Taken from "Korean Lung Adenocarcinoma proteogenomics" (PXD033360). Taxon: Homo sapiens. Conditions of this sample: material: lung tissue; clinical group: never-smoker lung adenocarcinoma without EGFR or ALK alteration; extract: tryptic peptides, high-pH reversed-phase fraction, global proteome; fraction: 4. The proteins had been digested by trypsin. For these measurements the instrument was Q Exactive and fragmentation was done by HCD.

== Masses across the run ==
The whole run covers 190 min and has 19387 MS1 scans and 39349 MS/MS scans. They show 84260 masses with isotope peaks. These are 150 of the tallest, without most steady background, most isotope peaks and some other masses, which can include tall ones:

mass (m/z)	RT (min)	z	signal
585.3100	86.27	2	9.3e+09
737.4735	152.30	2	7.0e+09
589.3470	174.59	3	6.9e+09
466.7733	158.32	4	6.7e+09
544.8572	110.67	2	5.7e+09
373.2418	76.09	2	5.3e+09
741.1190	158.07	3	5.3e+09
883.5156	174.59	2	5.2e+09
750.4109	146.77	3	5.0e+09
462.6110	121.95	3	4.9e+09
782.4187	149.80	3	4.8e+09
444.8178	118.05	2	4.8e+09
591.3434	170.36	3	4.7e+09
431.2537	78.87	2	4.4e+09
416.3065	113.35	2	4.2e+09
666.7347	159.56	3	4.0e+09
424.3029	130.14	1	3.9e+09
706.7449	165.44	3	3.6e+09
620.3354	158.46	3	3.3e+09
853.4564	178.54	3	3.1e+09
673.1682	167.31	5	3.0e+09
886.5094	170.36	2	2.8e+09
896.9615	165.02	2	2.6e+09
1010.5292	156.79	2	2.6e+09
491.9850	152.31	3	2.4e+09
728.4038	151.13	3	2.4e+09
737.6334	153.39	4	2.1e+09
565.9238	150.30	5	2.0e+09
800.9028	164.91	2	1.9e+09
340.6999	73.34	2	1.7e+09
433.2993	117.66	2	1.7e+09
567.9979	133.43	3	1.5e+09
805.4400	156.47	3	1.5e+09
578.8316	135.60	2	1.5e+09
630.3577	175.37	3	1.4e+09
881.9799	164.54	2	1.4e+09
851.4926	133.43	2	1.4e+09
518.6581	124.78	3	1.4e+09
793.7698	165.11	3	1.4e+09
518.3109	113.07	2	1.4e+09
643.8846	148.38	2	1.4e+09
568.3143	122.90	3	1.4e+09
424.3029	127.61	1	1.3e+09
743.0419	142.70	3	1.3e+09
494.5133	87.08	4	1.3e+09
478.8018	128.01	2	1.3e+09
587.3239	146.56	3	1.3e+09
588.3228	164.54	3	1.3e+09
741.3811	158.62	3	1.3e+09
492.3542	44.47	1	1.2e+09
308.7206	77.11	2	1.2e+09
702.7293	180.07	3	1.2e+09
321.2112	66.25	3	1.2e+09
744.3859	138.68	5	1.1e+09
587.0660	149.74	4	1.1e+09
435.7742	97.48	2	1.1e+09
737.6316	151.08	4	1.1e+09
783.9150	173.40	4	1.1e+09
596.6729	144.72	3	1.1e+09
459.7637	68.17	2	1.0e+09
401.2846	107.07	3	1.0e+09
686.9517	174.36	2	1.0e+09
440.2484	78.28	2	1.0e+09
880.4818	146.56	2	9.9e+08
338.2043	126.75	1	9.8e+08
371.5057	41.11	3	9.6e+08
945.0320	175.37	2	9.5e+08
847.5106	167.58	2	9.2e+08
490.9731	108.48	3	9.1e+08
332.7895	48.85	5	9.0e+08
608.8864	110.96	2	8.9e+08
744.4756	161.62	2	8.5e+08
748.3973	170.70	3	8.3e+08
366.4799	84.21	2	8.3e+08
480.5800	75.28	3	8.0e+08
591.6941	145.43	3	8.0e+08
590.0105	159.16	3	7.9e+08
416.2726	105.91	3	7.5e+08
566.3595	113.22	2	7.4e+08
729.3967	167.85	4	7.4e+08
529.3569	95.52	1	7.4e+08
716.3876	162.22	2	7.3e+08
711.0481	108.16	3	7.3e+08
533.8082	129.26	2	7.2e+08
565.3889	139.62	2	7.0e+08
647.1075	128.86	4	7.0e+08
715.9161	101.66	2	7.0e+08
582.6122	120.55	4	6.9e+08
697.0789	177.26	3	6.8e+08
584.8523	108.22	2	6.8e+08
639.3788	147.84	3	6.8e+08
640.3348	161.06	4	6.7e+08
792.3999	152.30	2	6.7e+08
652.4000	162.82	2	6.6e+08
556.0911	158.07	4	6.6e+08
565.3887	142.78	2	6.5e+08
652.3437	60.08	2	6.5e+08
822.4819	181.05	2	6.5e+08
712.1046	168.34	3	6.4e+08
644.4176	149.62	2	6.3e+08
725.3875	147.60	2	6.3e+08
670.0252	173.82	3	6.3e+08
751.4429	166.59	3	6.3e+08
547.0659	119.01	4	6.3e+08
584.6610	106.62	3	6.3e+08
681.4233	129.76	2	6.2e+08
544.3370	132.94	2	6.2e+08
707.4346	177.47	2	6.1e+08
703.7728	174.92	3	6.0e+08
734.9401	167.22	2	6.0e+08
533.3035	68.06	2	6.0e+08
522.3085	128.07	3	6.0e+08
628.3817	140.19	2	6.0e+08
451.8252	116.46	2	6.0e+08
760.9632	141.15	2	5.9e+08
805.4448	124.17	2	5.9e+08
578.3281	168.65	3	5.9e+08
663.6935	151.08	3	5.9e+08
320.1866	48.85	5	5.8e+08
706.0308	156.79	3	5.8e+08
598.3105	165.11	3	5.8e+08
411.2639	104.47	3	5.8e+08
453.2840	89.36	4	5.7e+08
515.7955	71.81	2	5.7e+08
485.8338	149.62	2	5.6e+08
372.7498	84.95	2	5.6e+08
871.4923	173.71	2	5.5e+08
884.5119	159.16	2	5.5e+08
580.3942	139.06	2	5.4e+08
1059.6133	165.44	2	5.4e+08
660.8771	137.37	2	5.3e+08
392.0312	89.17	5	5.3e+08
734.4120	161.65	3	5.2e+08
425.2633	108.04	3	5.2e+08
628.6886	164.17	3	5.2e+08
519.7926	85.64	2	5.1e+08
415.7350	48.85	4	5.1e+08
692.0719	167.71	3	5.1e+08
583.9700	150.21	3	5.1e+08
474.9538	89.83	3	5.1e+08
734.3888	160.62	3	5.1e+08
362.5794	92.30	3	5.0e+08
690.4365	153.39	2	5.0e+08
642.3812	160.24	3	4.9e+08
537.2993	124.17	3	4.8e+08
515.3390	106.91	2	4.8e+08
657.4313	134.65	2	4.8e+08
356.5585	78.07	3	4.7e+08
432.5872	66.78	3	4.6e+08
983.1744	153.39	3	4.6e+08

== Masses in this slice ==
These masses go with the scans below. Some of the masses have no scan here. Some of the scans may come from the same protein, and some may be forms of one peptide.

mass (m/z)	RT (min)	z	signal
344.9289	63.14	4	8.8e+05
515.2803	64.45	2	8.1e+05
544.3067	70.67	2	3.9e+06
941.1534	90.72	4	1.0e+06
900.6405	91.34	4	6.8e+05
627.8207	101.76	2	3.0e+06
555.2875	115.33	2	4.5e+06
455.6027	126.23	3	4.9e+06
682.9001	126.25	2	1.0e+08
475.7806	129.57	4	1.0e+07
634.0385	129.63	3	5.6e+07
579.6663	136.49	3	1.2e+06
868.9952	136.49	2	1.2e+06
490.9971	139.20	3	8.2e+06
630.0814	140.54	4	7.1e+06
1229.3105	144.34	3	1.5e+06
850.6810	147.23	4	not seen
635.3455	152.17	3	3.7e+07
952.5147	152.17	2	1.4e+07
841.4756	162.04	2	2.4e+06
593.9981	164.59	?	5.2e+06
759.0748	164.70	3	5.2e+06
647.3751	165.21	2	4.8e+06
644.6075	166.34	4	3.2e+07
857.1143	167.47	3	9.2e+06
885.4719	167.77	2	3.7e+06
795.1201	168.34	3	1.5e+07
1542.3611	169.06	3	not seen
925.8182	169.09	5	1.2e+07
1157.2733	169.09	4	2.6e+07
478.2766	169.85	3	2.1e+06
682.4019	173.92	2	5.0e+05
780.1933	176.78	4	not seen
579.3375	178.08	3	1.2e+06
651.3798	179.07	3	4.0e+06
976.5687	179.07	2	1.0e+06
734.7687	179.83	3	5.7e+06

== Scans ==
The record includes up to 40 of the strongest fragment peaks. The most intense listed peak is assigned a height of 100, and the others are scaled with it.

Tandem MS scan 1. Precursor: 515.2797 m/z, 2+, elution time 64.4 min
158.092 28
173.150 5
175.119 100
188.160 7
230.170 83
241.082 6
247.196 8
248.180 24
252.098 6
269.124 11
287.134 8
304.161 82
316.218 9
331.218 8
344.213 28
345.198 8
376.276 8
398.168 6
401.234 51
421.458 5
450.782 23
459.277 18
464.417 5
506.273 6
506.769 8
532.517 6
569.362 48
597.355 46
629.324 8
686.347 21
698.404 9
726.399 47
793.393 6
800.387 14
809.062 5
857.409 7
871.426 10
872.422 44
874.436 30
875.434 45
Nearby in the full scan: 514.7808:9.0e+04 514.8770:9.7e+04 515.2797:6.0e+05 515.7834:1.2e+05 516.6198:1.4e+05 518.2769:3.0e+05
ID: [+229.1629]-NGPVEER [99%]
Assignments: y1 (175.119) | y2 (304.161) | y5 (629.324) | y6 (686.347) | b1 (344.213) | b2 (401.234) | b4 (597.355) | b5 (726.399) | y1-NH3 (158.092) | y2-NH3 (287.134) | a1 (316.218) | a4 (569.362) | a5 (698.404) | prec-H2O²⁺ (506.273) | prec-NH3²⁺ (506.769) | cleaved tag (230.170)

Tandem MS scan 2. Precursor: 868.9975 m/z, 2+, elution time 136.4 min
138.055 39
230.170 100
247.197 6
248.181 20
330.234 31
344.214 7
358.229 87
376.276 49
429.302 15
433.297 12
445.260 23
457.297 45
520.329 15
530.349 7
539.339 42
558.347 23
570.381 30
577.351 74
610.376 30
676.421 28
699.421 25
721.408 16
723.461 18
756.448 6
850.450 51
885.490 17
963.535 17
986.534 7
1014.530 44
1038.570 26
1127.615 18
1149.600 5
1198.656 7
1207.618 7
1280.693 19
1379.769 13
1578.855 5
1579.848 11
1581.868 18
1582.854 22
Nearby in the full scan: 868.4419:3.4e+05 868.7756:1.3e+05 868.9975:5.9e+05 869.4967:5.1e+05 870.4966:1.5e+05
ID: [+229.1629]-QVLEGEEIAYK[+229.1629] [99%]
Assignments: y1 (376.276) | y2 (539.339) | y3 (610.376) | y4 (723.461) | y7 (1038.570) | y9 (1280.693) | y10 (1379.769) | b1 (358.229) | b2 (457.297) | b3 (570.381) | b4 (699.421) | b5 (756.448) | b6 (885.490) | b7 (1014.530) | b8 (1127.615) | b9 (1198.656) | y6-H2O (963.535) | y8-H2O (1149.600) | a1 (330.234) | a2 (429.302) | a7 (986.534) | cleaved tag (230.170)

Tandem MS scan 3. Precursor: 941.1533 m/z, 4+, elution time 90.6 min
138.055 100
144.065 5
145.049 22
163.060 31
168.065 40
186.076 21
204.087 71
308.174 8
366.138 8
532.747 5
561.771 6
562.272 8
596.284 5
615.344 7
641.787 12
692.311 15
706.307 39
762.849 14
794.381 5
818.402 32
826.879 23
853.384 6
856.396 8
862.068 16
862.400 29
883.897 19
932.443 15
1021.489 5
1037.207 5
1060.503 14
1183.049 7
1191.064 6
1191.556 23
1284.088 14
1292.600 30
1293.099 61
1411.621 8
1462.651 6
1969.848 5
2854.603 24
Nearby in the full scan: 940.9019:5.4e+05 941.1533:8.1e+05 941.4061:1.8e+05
ID: [+229.1629]-RNDAGSYEC[+57.0215]EIQNPASAN[+1378.4757]R with an M+2 precursor [90%]
Assignments: b3 (615.344) | b3²⁺ (308.174) | b8²⁺ (561.771) | b9²⁺ (641.787) | b10 (1411.621) | b10²⁺ (706.307) | b11²⁺ (762.849) | b12²⁺ (826.879) | b13²⁺ (883.897) | ox HexNAc fragment (138.055) | ox HexNAc fragment (144.065) | ox HexNAc-2H2O (168.065) | ox HexNAc-H2O (186.076) | ox HexNAc (204.087) | ox HexHexNAc (366.138) | Y0³⁺ (794.381) | Y1³⁺ (862.068) | Y0²⁺ (1191.064) | Y1²⁺ (1292.600) | b8²⁺ iso1 (562.272) | Y1³⁺ iso1 (862.400) | Y0²⁺ iso1 (1191.556) | Y1²⁺ iso1 (1293.099)

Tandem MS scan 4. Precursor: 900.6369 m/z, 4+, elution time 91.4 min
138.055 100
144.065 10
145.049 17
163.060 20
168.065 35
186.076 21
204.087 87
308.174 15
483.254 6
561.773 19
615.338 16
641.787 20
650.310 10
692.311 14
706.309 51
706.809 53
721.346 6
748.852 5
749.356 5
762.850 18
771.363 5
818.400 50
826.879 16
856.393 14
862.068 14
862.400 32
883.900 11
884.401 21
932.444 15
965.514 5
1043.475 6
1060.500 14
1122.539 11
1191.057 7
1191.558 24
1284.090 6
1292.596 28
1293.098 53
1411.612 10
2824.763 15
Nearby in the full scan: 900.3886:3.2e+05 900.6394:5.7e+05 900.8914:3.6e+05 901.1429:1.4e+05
ID: [+229.1629]-RNDAGSYEC[+57.0215]EIQNPASAN[+1216.4229]R with an M+2 precursor [90%]
Assignments: b3 (615.338) | b3²⁺ (308.174) | b8 (1122.539) | b8²⁺ (561.773) | b9²⁺ (641.787) | b10 (1411.612) | b10²⁺ (706.309) | b11²⁺ (762.850) | b12²⁺ (826.879) | b13²⁺ (883.900) | ox HexNAc fragment (138.055) | ox HexNAc fragment (144.065) | ox HexNAc-2H2O (168.065) | ox HexNAc-H2O (186.076) | ox HexNAc (204.087) | Y1³⁺ (862.068) | Y0²⁺ (1191.057) | Y1²⁺ (1292.596) | b10²⁺ iso1 (706.809) | Y1³⁺ iso1 (862.400) | b13²⁺ iso1 (884.401) | Y0²⁺ iso1 (1191.558) | Y1²⁺ iso1 (1293.098)

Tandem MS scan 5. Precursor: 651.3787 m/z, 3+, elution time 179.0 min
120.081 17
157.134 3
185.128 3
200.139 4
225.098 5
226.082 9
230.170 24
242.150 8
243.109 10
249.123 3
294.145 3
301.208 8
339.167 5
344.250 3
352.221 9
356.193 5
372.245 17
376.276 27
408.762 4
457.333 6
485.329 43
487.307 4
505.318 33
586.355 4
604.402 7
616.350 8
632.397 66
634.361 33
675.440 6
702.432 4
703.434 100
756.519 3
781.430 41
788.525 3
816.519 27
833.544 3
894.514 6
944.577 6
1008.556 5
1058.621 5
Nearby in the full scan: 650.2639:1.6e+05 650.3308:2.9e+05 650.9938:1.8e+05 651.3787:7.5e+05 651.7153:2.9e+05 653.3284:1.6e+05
ID: [+229.1629]-AALFALQNLFEEK[+229.1629] [99%]
Assignments: y1 (376.276) | y2 (505.318) | y3 (634.361) | y4 (781.430) | y5 (894.514) | y6 (1008.556) | b1 (301.208) | b2 (372.245) | b3 (485.329) | b4 (632.397) | b5 (703.434) | b6 (816.519) | b7 (944.577) | b8 (1058.621) | y2-H2O (487.307) | y3-H2O (616.350) | a2 (344.250) | a3 (457.333) | a4 (604.402) | a5 (675.440) | a6 (788.525) | internal AL-CO (157.134) | internal AL (185.128) | internal LQ (242.150) | internal QN (243.109) | internal LQN (356.193) | imm. F (120.081) | cleaved tag (230.170)

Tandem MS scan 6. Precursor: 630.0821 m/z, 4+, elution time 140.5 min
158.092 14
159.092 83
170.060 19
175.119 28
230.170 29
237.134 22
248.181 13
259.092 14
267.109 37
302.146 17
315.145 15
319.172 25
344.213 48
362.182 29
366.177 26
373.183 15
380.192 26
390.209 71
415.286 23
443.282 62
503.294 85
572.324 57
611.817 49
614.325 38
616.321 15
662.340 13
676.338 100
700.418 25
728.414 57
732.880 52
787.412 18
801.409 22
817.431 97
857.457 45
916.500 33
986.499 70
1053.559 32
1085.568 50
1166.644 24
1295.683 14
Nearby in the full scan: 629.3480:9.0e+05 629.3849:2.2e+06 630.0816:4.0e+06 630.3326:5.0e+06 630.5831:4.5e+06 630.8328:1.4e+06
ID: [+229.1629]-NVEGVEEVHELHVWQLAGSR [99%]
Assignments: y1 (175.119) | y3 (319.172) | y4 (390.209) | y5 (503.294) | y7 (817.431) | y8 (916.500) | y9 (1053.559) | y10 (1166.644) | y11 (1295.683) | b1 (344.213) | b2 (443.282) | b3 (572.324) | b5 (728.414) | b6 (857.457) | b7 (986.499) | b8 (1085.568) | b9²⁺ (611.817) | b10²⁺ (676.338) | b11²⁺ (732.880) | b12²⁺ (801.409) | y1-NH3 (158.092) | y3-NH3 (302.146) | y4-NH3 (373.183) | y6-NH3 (614.325) | a2 (415.286) | a5 (700.418) | internal VH (237.134) | internal EE (259.092) | internal HE (267.109) | internal WQ (315.145) | internal HEL-H2O (362.182) | internal EVH (366.177) | internal HEL (380.192) | imm. W (159.092) | cleaved tag (230.170)

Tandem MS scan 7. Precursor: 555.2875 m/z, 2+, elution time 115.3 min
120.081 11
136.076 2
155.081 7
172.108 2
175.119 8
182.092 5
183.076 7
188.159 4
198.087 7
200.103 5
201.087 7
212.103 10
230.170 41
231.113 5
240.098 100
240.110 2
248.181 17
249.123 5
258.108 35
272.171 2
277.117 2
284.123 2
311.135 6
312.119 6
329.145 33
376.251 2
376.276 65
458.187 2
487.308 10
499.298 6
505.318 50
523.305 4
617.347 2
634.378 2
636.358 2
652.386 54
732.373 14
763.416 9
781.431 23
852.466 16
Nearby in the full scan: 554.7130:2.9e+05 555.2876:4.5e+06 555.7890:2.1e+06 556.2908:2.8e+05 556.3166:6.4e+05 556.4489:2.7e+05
ID: [+42.0106]-SQAEFEK[+229.1629] [99%]
Assignments: y1 (376.276) | y2 (505.318) | y3 (652.386) | y4 (781.431) | y5 (852.466) | b2 (258.108) | b3 (329.145) | b4 (458.187) | y2-H2O (487.308) | y3-H2O (634.378) | y4-H2O (763.416) | b2-H2O (240.098) | b3-H2O (311.135) | b3-NH3 (312.119) | internal QA-CO (172.108) | internal AE-H2O (183.076) | internal QA (200.103) | internal AE (201.087) | internal EF-CO (249.123) | internal EF (277.117) | imm. F (120.081) | cleaved tag (230.170)

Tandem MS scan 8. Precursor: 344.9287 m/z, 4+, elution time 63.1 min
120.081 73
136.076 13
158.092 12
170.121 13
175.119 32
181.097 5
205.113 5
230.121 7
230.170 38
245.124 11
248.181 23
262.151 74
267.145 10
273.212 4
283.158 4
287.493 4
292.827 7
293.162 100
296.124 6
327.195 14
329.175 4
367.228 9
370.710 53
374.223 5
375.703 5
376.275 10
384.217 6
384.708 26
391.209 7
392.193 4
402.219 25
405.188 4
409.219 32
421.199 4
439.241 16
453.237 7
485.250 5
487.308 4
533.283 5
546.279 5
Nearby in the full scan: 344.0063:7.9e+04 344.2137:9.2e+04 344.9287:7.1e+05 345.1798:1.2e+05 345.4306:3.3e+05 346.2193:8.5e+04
ID: [+229.1629]-NGVM[+15.9949]PSHFSR [90%]
Assignments: y1 (175.119) | y2 (262.151) | y3 (409.219) | y3²⁺ (205.113) | y4 (546.279) | y1-NH3 (158.092) | y2-NH3 (245.124) | y3-H2O (391.209) | y3-NH3 (392.193) | imm. F (120.081) | cleaved tag (230.170)

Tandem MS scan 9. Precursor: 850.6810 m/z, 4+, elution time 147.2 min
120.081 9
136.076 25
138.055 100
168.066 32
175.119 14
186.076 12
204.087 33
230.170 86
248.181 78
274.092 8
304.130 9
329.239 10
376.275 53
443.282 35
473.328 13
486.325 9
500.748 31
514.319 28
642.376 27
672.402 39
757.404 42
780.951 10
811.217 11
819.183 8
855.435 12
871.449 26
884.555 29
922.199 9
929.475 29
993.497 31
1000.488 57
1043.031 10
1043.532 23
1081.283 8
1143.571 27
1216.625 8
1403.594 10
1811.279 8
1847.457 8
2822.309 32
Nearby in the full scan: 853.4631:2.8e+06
ID: [+229.1629]-VNAQDNELSNVEFHC[+57.0215]GRAEDLVPTLVSR with an M+1 precursor [99%]
Assignments: y1 (175.119) | y6 (672.402) | y8 (884.555) | y15²⁺ (855.435) | y17²⁺ (993.497) | y18²⁺ (1043.031) | y20²⁺ (1143.571) | b1 (329.239) | b2 (443.282) | b3 (514.319) | b4 (642.376) | b5 (757.404) | b6 (871.449) | b7 (1000.488) | a3 (486.325) | imm. F (120.081) | cleaved tag (230.170) | y18²⁺ iso1 (1043.532)

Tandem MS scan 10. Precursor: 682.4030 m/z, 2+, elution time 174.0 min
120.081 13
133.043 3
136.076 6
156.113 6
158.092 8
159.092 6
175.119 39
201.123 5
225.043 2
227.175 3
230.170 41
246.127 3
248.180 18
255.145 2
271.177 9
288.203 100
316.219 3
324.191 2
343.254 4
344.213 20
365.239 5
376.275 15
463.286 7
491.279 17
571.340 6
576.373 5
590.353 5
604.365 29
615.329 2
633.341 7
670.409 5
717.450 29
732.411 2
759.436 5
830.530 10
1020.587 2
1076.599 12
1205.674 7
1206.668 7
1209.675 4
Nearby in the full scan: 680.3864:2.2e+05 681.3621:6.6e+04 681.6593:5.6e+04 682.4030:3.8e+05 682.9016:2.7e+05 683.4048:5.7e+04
ID: [+229.1629]-NFLLIMDIR [99%]
Assignments: y1 (175.119) | y2 (288.203) | y8 (1020.587) | b1 (344.213) | b2 (491.279) | b3 (604.365) | b4 (717.450) | b5 (830.530) | b7 (1076.599) | y1-NH3 (158.092) | y2-NH3 (271.177) | a1 (316.219) | a2 (463.286) | a3 (576.373) | internal LL (227.175) | imm. F (120.081) | cleaved tag (230.170)

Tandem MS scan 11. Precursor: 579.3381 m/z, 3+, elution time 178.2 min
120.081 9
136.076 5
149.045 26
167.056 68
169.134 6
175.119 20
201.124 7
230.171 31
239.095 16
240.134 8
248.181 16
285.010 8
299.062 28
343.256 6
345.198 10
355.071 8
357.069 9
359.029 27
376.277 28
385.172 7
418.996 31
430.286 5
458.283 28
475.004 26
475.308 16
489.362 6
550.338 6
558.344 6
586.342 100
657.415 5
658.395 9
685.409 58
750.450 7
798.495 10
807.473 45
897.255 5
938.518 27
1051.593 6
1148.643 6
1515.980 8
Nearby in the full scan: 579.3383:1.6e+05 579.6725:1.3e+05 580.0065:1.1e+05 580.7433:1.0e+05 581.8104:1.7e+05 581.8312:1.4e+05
ID: [+229.1629]-DIQVLMGSLVYLR [99%]
Assignments: y1 (175.119) | y4 (550.338) | y6 (750.450) | y7 (807.473) | y8 (938.518) | y9 (1051.593) | b1 (345.198) | b2 (458.283) | b3 (586.342) | b4 (685.409) | b5 (798.495) | a2 (430.286) | a3 (558.344) | a4 (657.415) | internal SL (201.124) | imm. Y (136.076) | cleaved tag (230.171)

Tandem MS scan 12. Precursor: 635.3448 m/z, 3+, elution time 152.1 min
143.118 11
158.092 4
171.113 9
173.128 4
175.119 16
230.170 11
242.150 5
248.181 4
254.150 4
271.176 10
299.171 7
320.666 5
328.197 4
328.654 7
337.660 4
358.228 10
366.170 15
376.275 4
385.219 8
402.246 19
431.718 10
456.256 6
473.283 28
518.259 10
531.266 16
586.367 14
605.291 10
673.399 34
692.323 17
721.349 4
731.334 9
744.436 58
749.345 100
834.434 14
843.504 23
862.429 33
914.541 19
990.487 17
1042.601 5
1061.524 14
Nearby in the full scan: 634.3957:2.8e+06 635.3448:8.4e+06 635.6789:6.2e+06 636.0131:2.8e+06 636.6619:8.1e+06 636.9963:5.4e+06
ID: [+229.1629]-QC[+57.0215]SSGLQAVASIAGGIR [99%]
Assignments: y1 (175.119) | y4 (402.246) | y5 (473.283) | y6 (586.367) | y7 (673.399) | y8 (744.436) | y9 (843.504) | y10 (914.541) | y11 (1042.601) | b1 (358.228) | b2 (518.259) | b3 (605.291) | b4 (692.323) | b5 (749.345) | b6 (862.429) | b7 (990.487) | b8 (1061.524) | y1-NH3 (158.092) | y2-NH3 (271.176) | y3-NH3 (328.197) | y4-NH3 (385.219) | y5-NH3 (456.256) | b5-H2O (731.334) | a5 (721.349) | a6 (834.434) | internal GL-CO (143.118) | internal GL (171.113) | internal LQ (242.150) | internal GLQ (299.171) | cleaved tag (230.170)

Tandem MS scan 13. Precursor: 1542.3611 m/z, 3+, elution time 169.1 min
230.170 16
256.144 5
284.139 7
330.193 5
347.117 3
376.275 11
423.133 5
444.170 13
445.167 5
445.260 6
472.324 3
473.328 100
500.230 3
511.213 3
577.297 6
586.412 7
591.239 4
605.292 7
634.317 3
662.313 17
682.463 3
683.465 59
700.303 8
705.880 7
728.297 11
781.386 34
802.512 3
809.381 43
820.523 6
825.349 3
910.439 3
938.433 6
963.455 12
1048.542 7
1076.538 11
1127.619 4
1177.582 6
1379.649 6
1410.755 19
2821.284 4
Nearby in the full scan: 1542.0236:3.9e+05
ID: [+229.1629]-TNC[+57.0215]GFPGITSDQC[+57.0215]FDNGC[+57.0215]C[+57.0215]FDSSVTGVPWC[+57.0215]FHPLPK[+229.1629] with an M+2 precursor [50%]; alternatively [+229.1629]-TNC[+57.0215]GFPGITSDQC[+57.0215]FDN[+0.9840]GC[+57.0215]C[+57.0215]FDSSVTGVPWC[+57.0215]FHPLPK[+229.1629] with an M+1 precursor [40%]
Assignments for the leading candidate: y1 (376.275) | y2 (473.328) | y3 (586.412) | y4 (683.465) | y5 (820.523) | y7 (1127.619) | y9 (1410.755) | y9²⁺ (705.880) | b2 (445.260) | b3 (605.292) | b4 (662.313) | b5 (809.381) | b7 (963.455) | b8 (1076.538) | b9 (1177.582) | b11 (1379.649) | a3 (577.297) | a4 (634.317) | a5 (781.386) | a8 (1048.542) | internal PW-CO (256.144) | internal PW (284.139) | internal WC[+57.0215] (347.117) | internal C[+57.0215]FD (423.133) | internal PWC[+57.0215] (444.170) | internal C[+57.0215]FH (445.167) | internal PWC[+57.0215]F (591.239) | internal PWC[+57.0215]FH (728.297) | internal PWC[+57.0215]FHP (825.349) | cleaved tag (230.170)

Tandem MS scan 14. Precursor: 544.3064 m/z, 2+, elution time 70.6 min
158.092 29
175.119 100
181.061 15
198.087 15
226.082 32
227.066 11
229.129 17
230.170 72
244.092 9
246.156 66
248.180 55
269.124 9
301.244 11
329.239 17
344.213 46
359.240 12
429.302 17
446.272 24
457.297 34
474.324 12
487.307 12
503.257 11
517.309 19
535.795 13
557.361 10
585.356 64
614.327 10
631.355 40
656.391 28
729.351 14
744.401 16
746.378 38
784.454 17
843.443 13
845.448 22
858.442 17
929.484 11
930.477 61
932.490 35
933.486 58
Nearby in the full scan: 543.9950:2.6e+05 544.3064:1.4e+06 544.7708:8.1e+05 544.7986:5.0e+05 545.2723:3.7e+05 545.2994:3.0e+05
ID: [+229.1629]-NLQAQER [99%]
Assignments: y1 (175.119) | y4 (503.257) | y6 (744.401) | b1 (344.213) | b2 (457.297) | b3 (585.356) | b4 (656.391) | b5 (784.454) | y1-NH3 (158.092) | a2 (429.302) | a3 (557.361) | prec-NH3²⁺ (535.795) | cleaved tag (230.170)

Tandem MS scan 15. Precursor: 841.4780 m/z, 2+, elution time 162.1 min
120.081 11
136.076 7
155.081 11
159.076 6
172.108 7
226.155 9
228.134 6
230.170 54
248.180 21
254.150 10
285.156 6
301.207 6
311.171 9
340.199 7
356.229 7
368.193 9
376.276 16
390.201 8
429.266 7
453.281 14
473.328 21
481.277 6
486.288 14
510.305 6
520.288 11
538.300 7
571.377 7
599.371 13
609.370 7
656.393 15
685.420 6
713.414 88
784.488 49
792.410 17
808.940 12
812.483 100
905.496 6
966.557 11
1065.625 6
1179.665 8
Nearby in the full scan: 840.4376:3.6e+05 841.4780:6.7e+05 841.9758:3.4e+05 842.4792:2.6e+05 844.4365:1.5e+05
ID: [+229.1629]-AGAGLGGVPGVGGLGVSAG [99%]
Assignments: y5 (390.201) | b1 (301.207) | b3 (429.266) | b4 (486.288) | b5 (599.371) | b6 (656.393) | b7 (713.414) | b8 (812.483) | b10 (966.557) | b11 (1065.625) | b13 (1179.665) | a5 (571.377) | a7 (685.420) | a8 (784.488) | internal PG (155.081) | internal SA (159.076) | internal GLG (228.134) | internal GVP (254.150) | internal GLGG (285.156) | internal GGVP (311.171) | internal PGVGG (368.193) | internal PGVGGL (481.277) | cleaved tag (230.170)

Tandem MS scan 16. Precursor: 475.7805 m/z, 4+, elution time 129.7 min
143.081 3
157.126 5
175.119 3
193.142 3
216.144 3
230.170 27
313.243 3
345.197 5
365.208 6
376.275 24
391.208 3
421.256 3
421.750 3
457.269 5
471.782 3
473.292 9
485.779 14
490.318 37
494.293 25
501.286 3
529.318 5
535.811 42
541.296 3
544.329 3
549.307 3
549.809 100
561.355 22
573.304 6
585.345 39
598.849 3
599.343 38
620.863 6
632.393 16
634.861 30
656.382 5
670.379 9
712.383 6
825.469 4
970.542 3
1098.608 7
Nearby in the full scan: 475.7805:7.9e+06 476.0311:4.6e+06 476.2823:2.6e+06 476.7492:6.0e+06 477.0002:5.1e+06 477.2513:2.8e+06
ID: [+229.1629]-DLDRIAGQVAAANK[+229.1629] [99%]
Assignments: y1 (376.275) | y2 (490.318) | y3 (561.355) | y4 (632.393) | y8²⁺ (494.293) | b1 (345.197) | b3 (573.304) | b4²⁺ (365.208) | b5²⁺ (421.750) | b6²⁺ (457.269) | b7 (970.542) | b7²⁺ (485.779) | b8 (1098.608) | b8²⁺ (549.809) | b9²⁺ (599.343) | b10²⁺ (634.861) | b11²⁺ (670.379) | y2-NH3 (473.292) | y3-NH3 (544.329) | b4-NH3 (712.383) | b5-NH3 (825.469) | b8-NH3²⁺ (541.296) | internal AA (143.081) | cleaved tag (230.170)

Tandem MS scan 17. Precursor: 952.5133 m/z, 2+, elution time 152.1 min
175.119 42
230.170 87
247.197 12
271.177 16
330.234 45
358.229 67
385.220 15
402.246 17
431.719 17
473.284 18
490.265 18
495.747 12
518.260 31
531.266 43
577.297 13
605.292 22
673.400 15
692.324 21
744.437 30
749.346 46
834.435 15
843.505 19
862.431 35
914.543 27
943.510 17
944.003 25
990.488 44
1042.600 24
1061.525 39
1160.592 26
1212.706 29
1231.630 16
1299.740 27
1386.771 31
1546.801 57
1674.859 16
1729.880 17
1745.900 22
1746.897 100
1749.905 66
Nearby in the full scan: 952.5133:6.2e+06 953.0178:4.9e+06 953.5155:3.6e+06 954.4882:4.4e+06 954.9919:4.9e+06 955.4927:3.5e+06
Same neutral mass as scan 12, in a different charge state and at about the same time. Recurring here: that scan's y1, y4, y5, y7, y8, y9, y10 and y11.
ID: [+229.1629]-QC[+57.0215]SSGLQAVASIAGGIR [99%]
Assignments: y1 (175.119) | y4 (402.246) | y5 (473.284) | y7 (673.400) | y8 (744.437) | y9 (843.505) | y10 (914.543) | y11 (1042.600) | y13 (1212.706) | y14 (1299.740) | y15 (1386.771) | y16 (1546.801) | b1 (358.229) | b2 (518.260) | b3 (605.292) | b4 (692.324) | b5 (749.346) | b6 (862.431) | b7 (990.488) | b8 (1061.525) | b9 (1160.592) | b10 (1231.630) | y2-NH3 (271.177) | y4-NH3 (385.220) | a1 (330.234) | a2 (490.265) | a3 (577.297) | a6 (834.435) | prec-H2O²⁺ (943.510) | prec-NH3²⁺ (944.003) | cleaved tag (230.170)

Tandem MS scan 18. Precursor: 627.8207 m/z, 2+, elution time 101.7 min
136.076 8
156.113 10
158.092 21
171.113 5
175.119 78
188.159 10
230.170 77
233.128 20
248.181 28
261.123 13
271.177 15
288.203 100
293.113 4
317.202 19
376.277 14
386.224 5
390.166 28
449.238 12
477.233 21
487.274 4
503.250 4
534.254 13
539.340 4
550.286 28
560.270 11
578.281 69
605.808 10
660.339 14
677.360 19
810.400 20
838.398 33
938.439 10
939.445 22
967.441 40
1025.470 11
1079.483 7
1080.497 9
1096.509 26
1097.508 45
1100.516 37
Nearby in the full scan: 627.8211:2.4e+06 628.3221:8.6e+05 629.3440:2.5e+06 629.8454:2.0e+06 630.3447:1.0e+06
ID: [+229.1629]-SC[+57.0215]TPYELR [99%]
Assignments: y1 (175.119) | y2 (288.203) | y5 (677.360) | y7 (938.439) | b1 (317.202) | b2 (477.233) | b3 (578.281) | b5 (838.398) | b6 (967.441) | y1-NH3 (158.092) | y2-NH3 (271.177) | y5-NH3 (660.339) | b3-H2O (560.270) | a2 (449.238) | a3 (550.286) | a5 (810.400) | a6 (939.445) | internal PY-CO (233.128) | internal PY (261.123) | internal YE (293.113) | internal PYE (390.166) | internal PYEL (503.250) | imm. Y (136.076) | cleaved tag (230.170)

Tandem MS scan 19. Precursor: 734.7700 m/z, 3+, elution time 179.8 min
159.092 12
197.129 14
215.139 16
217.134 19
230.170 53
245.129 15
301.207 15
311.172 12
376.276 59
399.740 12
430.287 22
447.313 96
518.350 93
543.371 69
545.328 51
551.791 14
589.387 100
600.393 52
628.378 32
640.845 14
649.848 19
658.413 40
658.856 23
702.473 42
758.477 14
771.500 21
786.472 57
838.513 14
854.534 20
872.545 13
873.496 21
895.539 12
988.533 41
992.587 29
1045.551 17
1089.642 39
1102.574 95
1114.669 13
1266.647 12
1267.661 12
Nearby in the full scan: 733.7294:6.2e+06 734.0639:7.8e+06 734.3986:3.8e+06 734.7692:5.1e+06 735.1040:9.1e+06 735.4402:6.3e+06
ID: [+229.1629]-SLLGWSDGGITALIAAAK[+229.1629] [99%]
Assignments: y1 (376.276) | y2 (447.313) | y3 (518.350) | y4 (589.387) | y5 (702.473) | b2 (430.287) | b3 (543.371) | b4 (600.393) | b5 (786.472) | b6 (873.496) | b7 (988.533) | b8 (1045.551) | b9 (1102.574) | a5 (758.477) | internal IT-H2O (197.129) | internal IT (215.139) | imm. W (159.092) | cleaved tag (230.170)

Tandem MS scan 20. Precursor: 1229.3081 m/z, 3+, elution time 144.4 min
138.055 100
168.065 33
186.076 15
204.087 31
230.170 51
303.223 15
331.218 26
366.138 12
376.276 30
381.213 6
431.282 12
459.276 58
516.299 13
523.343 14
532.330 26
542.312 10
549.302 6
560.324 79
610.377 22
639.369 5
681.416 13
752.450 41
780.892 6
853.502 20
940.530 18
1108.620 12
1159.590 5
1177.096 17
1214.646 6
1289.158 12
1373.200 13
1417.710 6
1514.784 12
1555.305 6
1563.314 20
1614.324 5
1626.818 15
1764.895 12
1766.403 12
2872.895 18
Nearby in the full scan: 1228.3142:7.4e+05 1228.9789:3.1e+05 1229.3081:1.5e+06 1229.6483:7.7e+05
ID: [+229.1629]-TQTPPVSPAPQPTEERLPSSPVYEDAASFK[+229.1629] with an M+1 precursor [90%]
Assignments: y1 (376.276) | y2 (523.343) | y3 (610.377) | y4 (681.416) | y5 (752.450) | y8 (1159.590) | y13 (1626.818) | y21²⁺ (1289.158) | y23²⁺ (1373.200) | y26²⁺ (1514.784) | y27²⁺ (1563.314) | b1 (331.218) | b2 (459.276) | b3 (560.324) | b6 (853.502) | b7 (940.530) | b9 (1108.620) | b3-H2O (542.312) | b4-H2O (639.369) | a1 (303.223) | a2 (431.282) | a3 (532.330) | internal PPVS (381.213) | internal PPVSPA (549.302) | cleaved tag (230.170)

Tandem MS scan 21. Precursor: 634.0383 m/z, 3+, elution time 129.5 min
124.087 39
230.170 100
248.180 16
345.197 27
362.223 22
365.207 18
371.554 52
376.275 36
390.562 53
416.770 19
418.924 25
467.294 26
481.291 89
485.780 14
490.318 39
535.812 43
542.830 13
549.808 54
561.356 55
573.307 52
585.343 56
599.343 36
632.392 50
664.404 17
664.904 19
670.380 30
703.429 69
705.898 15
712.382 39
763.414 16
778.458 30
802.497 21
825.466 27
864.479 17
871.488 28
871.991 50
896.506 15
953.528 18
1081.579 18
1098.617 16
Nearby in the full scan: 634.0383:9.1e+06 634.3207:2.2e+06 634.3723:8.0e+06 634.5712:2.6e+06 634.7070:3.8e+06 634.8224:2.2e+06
Same neutral mass as scan 16, at another charge and at about the same time. The peaks in common include scan 16's b8, b8²⁺, b9²⁺, b11²⁺, y1, y2, y3 and y4.
ID: [+229.1629]-DLDRIAGQVAAANK[+229.1629] [99%]
Assignments: y1 (376.275) | y2 (490.318) | y3 (561.356) | y4 (632.392) | y5 (703.429) | y6 (802.497) | y11²⁺ (664.404) | y13²⁺ (778.458) | b1 (345.197) | b3 (573.307) | b4²⁺ (365.207) | b7²⁺ (485.780) | b8 (1098.617) | b8²⁺ (549.808) | b9²⁺ (599.343) | b11²⁺ (670.380) | b12²⁺ (705.898) | b4-NH3 (712.382) | b5-NH3 (825.466) | b6-NH3 (896.506) | b7-NH3 (953.528) | b8-NH3 (1081.579) | cleaved tag (230.170) | y11²⁺ iso1 (664.904)

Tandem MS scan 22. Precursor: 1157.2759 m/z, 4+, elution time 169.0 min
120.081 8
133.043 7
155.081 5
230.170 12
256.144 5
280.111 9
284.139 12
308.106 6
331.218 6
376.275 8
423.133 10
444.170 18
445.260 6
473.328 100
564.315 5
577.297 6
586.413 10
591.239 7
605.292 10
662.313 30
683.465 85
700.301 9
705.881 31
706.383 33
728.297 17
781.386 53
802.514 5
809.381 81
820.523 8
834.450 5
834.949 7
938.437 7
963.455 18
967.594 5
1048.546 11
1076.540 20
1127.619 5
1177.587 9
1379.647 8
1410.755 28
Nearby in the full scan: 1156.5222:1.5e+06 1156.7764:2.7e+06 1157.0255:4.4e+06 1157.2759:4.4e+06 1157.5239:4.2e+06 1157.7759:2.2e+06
ID: [+229.1629]-TNC[+57.0215]GFPGITSDQC[+57.0215]FDNGC[+57.0215]C[+57.0215]FDSSVTGVPWC[+57.0215]FHPLPK[+229.1629] with an M+3 precursor [85%]; alternatively [+229.1629]-TNC[+57.0215]GFPGITSDQC[+57.0215]FDN[+0.9840]GC[+57.0215]C[+57.0215]FDSSVTGVPWC[+57.0215]FHPLPK[+229.1629] with an M+2 precursor [15%]
Assignments for the leading candidate: y1 (376.275) | y2 (473.328) | y3 (586.413) | y4 (683.465) | y5 (820.523) | y6 (967.594) | y7 (1127.619) | y7²⁺ (564.315) | y9 (1410.755) | y9²⁺ (705.881) | y12²⁺ (834.450) | b1 (331.218) | b2 (445.260) | b3 (605.292) | b4 (662.313) | b5 (809.381) | b7 (963.455) | b8 (1076.540) | b9 (1177.587) | b11 (1379.647) | a3 (577.297) | a5 (781.386) | a8 (1048.546) | internal PG (155.081) | internal PW-CO (256.144) | internal C[+57.0215]F-CO (280.111) | internal PW (284.139) | internal C[+57.0215]F (308.106) | internal C[+57.0215]FD (423.133) | internal PWC[+57.0215] (444.170) | internal PWC[+57.0215]F (591.239) | internal PWC[+57.0215]FH (728.297) | imm. F (120.081) | imm. C(cam) (133.043) | cleaved tag (230.170) | y9²⁺ iso1 (706.383) | y12²⁺ iso1 (834.949)

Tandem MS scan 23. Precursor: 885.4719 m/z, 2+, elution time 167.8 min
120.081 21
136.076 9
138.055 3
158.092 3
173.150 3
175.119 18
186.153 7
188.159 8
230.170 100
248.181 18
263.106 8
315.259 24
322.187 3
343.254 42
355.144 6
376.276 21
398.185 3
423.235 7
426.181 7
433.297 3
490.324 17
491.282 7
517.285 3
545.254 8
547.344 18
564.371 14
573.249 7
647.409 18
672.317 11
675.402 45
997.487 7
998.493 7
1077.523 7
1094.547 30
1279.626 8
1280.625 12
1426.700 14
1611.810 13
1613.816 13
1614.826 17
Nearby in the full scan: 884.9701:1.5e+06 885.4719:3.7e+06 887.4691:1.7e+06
ID: [+229.1629]-LFGQPPC[+57.0215]AFVTFR with an M+1 precursor [99%]
Assignments: y1 (175.119) | y2 (322.187) | y3 (423.235) | y8 (997.487) | y9 (1094.547) | y11 (1279.626) | y12 (1426.700) | b1 (343.254) | b2 (490.324) | b3 (547.344) | b4 (675.402) | y1-NH3 (158.092) | y9-NH3 (1077.523) | a1 (315.259) | a4 (647.409) | internal PPC[+57.0215] (355.144) | internal PPC[+57.0215]A (426.181) | internal PPC[+57.0215]AF (573.249) | internal PPC[+57.0215]AFV (672.317) | imm. F (120.081) | cleaved tag (230.170) | y8 iso1 (998.493) | y11 iso1 (1280.625)

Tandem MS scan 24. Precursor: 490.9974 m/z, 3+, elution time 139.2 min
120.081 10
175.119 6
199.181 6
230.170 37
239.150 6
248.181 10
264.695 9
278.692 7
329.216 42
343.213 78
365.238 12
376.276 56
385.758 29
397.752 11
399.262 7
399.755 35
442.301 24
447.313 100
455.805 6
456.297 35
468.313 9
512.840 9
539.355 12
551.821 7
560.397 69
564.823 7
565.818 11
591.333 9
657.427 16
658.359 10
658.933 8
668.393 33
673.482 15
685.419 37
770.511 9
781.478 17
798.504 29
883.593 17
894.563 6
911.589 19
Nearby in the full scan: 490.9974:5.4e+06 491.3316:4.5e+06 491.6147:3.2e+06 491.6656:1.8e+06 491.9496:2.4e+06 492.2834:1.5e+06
ID: [+229.1629]-RVAELLLAK[+229.1629] [99%]
Assignments: y1 (376.276) | y2 (447.313) | y3 (560.397) | y4 (673.482) | b3²⁺ (278.692) | b4 (685.419) | b4²⁺ (343.213) | b5 (798.504) | b5²⁺ (399.755) | b6 (911.589) | b6²⁺ (456.297) | b7²⁺ (512.840) | b2-NH3 (468.313) | b3-NH3 (539.355) | b4-NH3 (668.393) | b5-NH3 (781.478) | b6-NH3 (894.563) | a4 (657.427) | a5 (770.511) | a6 (883.593) | cleaved tag (230.170)

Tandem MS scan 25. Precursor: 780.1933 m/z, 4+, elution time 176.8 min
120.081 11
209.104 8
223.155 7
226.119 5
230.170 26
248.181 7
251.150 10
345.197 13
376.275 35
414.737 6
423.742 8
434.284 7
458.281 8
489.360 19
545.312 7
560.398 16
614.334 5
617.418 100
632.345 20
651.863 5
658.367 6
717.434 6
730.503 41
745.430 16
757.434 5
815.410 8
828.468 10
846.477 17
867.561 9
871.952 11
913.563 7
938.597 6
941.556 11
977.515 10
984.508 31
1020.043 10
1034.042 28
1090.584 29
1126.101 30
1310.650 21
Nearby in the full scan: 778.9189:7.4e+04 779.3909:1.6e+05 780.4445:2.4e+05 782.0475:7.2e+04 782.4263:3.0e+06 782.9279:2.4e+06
ID: [+229.1629]-DISSITMFADYRLPQVLAHLGALK[+229.1629] [99%]
Assignments: y1 (376.275) | y2 (489.360) | y3 (560.398) | y4 (617.418) | y5 (730.503) | y6 (867.561) | y6²⁺ (434.284) | y7 (938.597) | b1 (345.197) | b2 (458.281) | b3 (545.312) | b4 (632.345) | b5 (745.430) | b6 (846.477) | b7 (977.515) | b10 (1310.650) | b12²⁺ (815.410) | b13²⁺ (871.952) | b15²⁺ (984.508) | b16²⁺ (1034.042) | b17²⁺ (1090.584) | b18²⁺ (1126.101) | b4-H2O (614.334) | b6-H2O (828.468) | a5 (717.434) | internal AH (209.104) | internal HL-CO (223.155) | internal PQ (226.119) | internal HL (251.150) | imm. F (120.081) | cleaved tag (230.170)

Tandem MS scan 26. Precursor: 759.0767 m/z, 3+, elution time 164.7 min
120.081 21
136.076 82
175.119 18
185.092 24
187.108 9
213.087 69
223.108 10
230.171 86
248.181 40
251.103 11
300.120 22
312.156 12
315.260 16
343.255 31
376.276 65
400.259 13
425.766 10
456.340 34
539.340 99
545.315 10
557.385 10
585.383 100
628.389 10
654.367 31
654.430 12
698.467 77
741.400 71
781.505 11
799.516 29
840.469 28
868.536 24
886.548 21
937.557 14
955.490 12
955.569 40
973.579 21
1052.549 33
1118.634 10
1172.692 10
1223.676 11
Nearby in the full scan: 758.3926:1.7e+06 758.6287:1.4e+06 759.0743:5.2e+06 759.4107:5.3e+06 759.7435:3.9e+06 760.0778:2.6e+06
ID: [+229.1629]-LLELTSSYSPDVSDYK[+229.1629] [99%]
Assignments: y1 (376.276) | y2 (539.340) | y3 (654.367) | y4 (741.400) | y5 (840.469) | y6 (955.490) | y7 (1052.549) | b1 (343.255) | b2 (456.340) | b3 (585.383) | b4 (698.467) | b5 (799.516) | b6 (886.548) | b7 (973.579) | b9 (1223.676) | b5-H2O (781.505) | b6-H2O (868.536) | b7-H2O (955.569) | b8-H2O (1118.634) | a1 (315.260) | a3 (557.385) | internal SP (185.092) | internal VS (187.108) | internal PD (213.087) | internal SY-CO (223.108) | internal SY (251.103) | internal SPD (300.120) | internal PDV (312.156) | imm. Y (136.076) | cleaved tag (230.171)

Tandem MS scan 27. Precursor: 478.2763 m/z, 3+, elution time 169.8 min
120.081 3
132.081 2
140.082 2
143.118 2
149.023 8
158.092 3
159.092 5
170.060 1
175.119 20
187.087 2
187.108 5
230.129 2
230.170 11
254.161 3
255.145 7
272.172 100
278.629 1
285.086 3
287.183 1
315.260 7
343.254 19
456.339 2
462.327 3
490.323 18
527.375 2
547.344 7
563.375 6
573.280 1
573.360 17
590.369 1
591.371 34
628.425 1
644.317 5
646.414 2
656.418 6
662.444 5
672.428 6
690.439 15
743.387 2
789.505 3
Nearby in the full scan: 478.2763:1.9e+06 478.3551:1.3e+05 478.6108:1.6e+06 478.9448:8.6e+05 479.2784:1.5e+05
ID: [+229.1629]-LFTVVAWDPR [99%]
Assignments: y1 (175.119) | y2 (272.172) | y4 (573.280) | y5 (644.317) | y6 (743.387) | b1 (343.254) | b2 (490.323) | b3 (591.371) | b4 (690.439) | b5 (789.505) | y1-NH3 (158.092) | y2-H2O (254.161) | y2-NH3 (255.145) | y4-NH3²⁺ (278.629) | b3-H2O (573.360) | b4-H2O (672.428) | a1 (315.260) | a2 (462.327) | a3 (563.375) | a4 (662.444) | imm. F (120.081) | imm. W (159.092) | cleaved tag (230.170)

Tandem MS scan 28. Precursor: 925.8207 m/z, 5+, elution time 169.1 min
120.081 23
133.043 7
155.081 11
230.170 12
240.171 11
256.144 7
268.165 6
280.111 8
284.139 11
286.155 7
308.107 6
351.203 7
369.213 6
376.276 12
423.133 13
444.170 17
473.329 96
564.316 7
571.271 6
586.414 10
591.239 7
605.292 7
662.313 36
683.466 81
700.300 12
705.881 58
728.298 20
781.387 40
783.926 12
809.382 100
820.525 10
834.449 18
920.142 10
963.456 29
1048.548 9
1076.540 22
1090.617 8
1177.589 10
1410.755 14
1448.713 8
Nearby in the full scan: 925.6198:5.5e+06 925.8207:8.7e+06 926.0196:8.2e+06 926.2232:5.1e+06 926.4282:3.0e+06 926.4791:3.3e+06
ID: [+229.1629]-TNC[+57.0215]GFPGITSDQC[+57.0215]FDNGC[+57.0215]C[+57.0215]FDSSVTGVPWC[+57.0215]FHPLPK[+229.1629] with an M+2 precursor [70%]; alternatively [+229.1629]-TNC[+57.0215]GFPGITSDQC[+57.0215]FDN[+0.9840]GC[+57.0215]C[+57.0215]FDSSVTGVPWC[+57.0215]FHPLPK[+229.1629] with an M+1 precursor [15%]
Assignments for the leading candidate: y1 (376.276) | y2 (473.329) | y3 (586.414) | y4 (683.466) | y5 (820.525) | y7²⁺ (564.316) | y9 (1410.755) | y9²⁺ (705.881) | y11²⁺ (783.926) | y12²⁺ (834.449) | b3 (605.292) | b4 (662.313) | b5 (809.382) | b7 (963.456) | b8 (1076.540) | b9 (1177.589) | a5 (781.387) | a8 (1048.548) | internal PG (155.081) | internal PW-CO (256.144) | internal PGI (268.165) | internal C[+57.0215]F-CO (280.111) | internal PW (284.139) | internal C[+57.0215]F (308.107) | internal PGIT (369.213) | internal C[+57.0215]FD (423.133) | internal PWC[+57.0215] (444.170) | internal PGITSD (571.271) | internal PWC[+57.0215]F (591.239) | internal PWC[+57.0215]FH (728.298) | imm. F (120.081) | imm. C(cam) (133.043) | cleaved tag (230.170)

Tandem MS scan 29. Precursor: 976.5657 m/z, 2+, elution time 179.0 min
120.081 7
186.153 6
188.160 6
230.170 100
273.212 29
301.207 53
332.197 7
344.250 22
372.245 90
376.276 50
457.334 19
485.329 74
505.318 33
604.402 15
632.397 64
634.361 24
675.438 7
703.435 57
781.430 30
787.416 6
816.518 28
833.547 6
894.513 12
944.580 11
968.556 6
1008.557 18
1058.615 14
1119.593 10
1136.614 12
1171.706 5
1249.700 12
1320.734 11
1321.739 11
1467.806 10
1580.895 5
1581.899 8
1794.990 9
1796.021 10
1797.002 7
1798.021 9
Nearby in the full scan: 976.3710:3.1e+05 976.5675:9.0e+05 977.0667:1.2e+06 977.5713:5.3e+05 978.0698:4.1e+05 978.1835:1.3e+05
The same neutral mass as scan 5, at another charge and at about the same time. Recurring here: that scan's b7, b8, y1, y2, y3, y4, y5 and y6.
ID: [+229.1629]-AALFALQNLFEEK[+229.1629] [99%]
Assignments: y1 (376.276) | y2 (505.318) | y3 (634.361) | y4 (781.430) | y5 (894.513) | y6 (1008.557) | y7 (1136.614) | y8 (1249.700) | y9 (1320.734) | y10 (1467.806) | y11 (1580.895) | b1 (301.207) | b2 (372.245) | b3 (485.329) | b4 (632.397) | b5 (703.435) | b6 (816.518) | b7 (944.580) | b8 (1058.615) | b9 (1171.706) | y7-NH3 (1119.593) | a1 (273.212) | a2 (344.250) | a3 (457.334) | a4 (604.402) | a5 (675.438) | internal ALF (332.197) | imm. F (120.081) | cleaved tag (230.170) | y9 iso1 (1321.739) | y11 iso1 (1581.899)

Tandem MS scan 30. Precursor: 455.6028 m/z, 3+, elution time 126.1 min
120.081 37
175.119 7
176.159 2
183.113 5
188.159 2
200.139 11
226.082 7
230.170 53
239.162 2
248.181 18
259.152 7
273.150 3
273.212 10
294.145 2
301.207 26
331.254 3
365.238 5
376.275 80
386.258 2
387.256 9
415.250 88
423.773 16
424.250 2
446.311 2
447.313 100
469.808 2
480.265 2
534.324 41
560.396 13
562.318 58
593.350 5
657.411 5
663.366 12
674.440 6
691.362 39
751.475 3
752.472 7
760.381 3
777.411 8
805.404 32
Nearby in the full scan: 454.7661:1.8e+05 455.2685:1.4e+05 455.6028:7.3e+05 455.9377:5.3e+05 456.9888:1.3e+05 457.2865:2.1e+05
ID: [+229.1629]-ANFENLAK[+229.1629] [99%]
Assignments: y1 (376.275) | y2 (447.313) | y3 (560.396) | y4 (674.440) | b1 (301.207) | b2 (415.250) | b3 (562.318) | b4 (691.362) | b5 (805.404) | y4-NH3 (657.411) | a1 (273.212) | a2 (387.256) | a3 (534.324) | a4 (663.366) | a5 (777.411) | imm. F (120.081) | cleaved tag (230.170)

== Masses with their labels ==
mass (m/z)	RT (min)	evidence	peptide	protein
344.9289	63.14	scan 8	[+229.1629]-NGVM[+15.9949]PSHFSR	RPS19
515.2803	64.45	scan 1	[+229.1629]-NGPVEER	MTR
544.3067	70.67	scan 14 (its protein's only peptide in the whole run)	[+229.1629]-NLQAQER	MROH1 (rests on one peptide)
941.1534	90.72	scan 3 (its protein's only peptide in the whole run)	[+229.1629]-RNDAGSYEC[+57.0215]EIQNPASAN[+1378.4757]R with an M+2 precursor	CEACAM6 (rests on one peptide)
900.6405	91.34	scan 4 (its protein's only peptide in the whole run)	[+229.1629]-RNDAGSYEC[+57.0215]EIQNPASAN[+1216.4229]R with an M+2 precursor	CEACAM6 (rests on one peptide)
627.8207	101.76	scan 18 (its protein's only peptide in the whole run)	[+229.1629]-SC[+57.0215]TPYELR	DDB2 (rests on one peptide)
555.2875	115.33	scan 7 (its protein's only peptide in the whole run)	[+42.0106]-SQAEFEK[+229.1629]	DBI (rests on one peptide)
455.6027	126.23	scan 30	[+229.1629]-ANFENLAK[+229.1629]	CTTN
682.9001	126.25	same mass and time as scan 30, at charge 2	[+229.1629]-ANFENLAK[+229.1629]	CTTN
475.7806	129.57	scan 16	[+229.1629]-DLDRIAGQVAAANK[+229.1629]	RPS19
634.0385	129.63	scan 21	[+229.1629]-DLDRIAGQVAAANK[+229.1629]	RPS19
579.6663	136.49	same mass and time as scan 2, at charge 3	[+229.1629]-QVLEGEEIAYK[+229.1629]	LMNB2
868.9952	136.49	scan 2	[+229.1629]-QVLEGEEIAYK[+229.1629]	LMNB2
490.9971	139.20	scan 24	[+229.1629]-RVAELLLAK[+229.1629]	QNG1
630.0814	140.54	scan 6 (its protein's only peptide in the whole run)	[+229.1629]-NVEGVEEVHELHVWQLAGSR	SLC30A1 (rests on one peptide)
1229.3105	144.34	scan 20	[+229.1629]-TQTPPVSPAPQPTEERLPSSPVYEDAASFK[+229.1629] with an M+1 precursor	CTTN
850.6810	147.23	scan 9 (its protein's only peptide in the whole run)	[+229.1629]-VNAQDNELSNVEFHC[+57.0215]GRAEDLVPTLVSR with an M+1 precursor	TRMT2A (rests on one peptide)
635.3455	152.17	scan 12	[+229.1629]-QC[+57.0215]SSGLQAVASIAGGIR	ACAA1
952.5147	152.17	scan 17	[+229.1629]-QC[+57.0215]SSGLQAVASIAGGIR	ACAA1
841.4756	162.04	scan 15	[+229.1629]-AGAGLGGVPGVGGLGVSAG	ELN
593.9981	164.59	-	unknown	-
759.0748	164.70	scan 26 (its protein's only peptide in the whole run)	[+229.1629]-LLELTSSYSPDVSDYK[+229.1629]	COIL (rests on one peptide)
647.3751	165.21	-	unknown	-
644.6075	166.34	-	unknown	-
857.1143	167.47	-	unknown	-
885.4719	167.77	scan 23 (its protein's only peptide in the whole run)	[+229.1629]-LFGQPPC[+57.0215]AFVTFR with an M+1 precursor	TRMT2A (rests on one peptide)
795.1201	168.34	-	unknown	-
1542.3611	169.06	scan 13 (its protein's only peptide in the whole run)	[+229.1629]-TNC[+57.0215]GFPGITSDQC[+57.0215]FDNGC[+57.0215]C[+57.0215]FDSSVTGVPWC[+57.0215]FHPLPK[+229.1629] with an M+2 precursor (uncertain)	TFF2 (rests on one peptide)
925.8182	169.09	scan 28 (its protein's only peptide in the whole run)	[+229.1629]-TNC[+57.0215]GFPGITSDQC[+57.0215]FDNGC[+57.0215]C[+57.0215]FDSSVTGVPWC[+57.0215]FHPLPK[+229.1629] with an M+2 precursor (uncertain)	TFF2 (rests on one peptide)
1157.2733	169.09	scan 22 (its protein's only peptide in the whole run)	[+229.1629]-TNC[+57.0215]GFPGITSDQC[+57.0215]FDNGC[+57.0215]C[+57.0215]FDSSVTGVPWC[+57.0215]FHPLPK[+229.1629] with an M+3 precursor	TFF2 (rests on one peptide)
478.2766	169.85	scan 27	[+229.1629]-LFTVVAWDPR	BPHL
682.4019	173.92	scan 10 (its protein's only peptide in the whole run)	[+229.1629]-NFLLIMDIR	CLP1 (rests on one peptide)
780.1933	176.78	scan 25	[+229.1629]-DISSITMFADYRLPQVLAHLGALK[+229.1629]	QNG1
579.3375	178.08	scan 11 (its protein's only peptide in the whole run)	[+229.1629]-DIQVLMGSLVYLR	RMND5A (rests on one peptide)
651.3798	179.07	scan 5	[+229.1629]-AALFALQNLFEEK[+229.1629]	MTR
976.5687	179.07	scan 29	[+229.1629]-AALFALQNLFEEK[+229.1629]	MTR
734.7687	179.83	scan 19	[+229.1629]-SLLGWSDGGITALIAAAK[+229.1629]	BPHL

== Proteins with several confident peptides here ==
- Scans 1, 5 and 29: 2 peptides of Methionine synthase (MTR, Q99707). These scans cover residues 204-216 and 668-674 of its 1265 residues.
- Scans 8, 16 and 21: 2 peptides of Small ribosomal subunit protein eS19 (RPS19, P39019). These scans cover residues 85-94 and 130-143 of its 145 residues.
- Scans 9 and 23: 2 peptides of tRNA (uracil-5-)-methyltransferase homolog A (TRMT2A, Q8IZ69). These scans cover residues 105-117 and 472-499 of its 625 residues.
- Scans 19 and 27: 2 peptides of Serine hydrolase BPHL (BPHL, Q86WA6). These scans cover residues 88-97 and 134-151 of its 291 residues.
- Scans 20 and 30: 2 peptides of Src substrate cortactin (CTTN, Q14247). These scans cover residues 352-359 and 399-428 of its 550 residues.
- Scans 24 and 25: 2 peptides of Queuosine 5'-phosphate N-glycosylase/hydrolase (QNG1, Q5T6V5). These scans cover residues 30-38 and 230-253 of its 341 residues.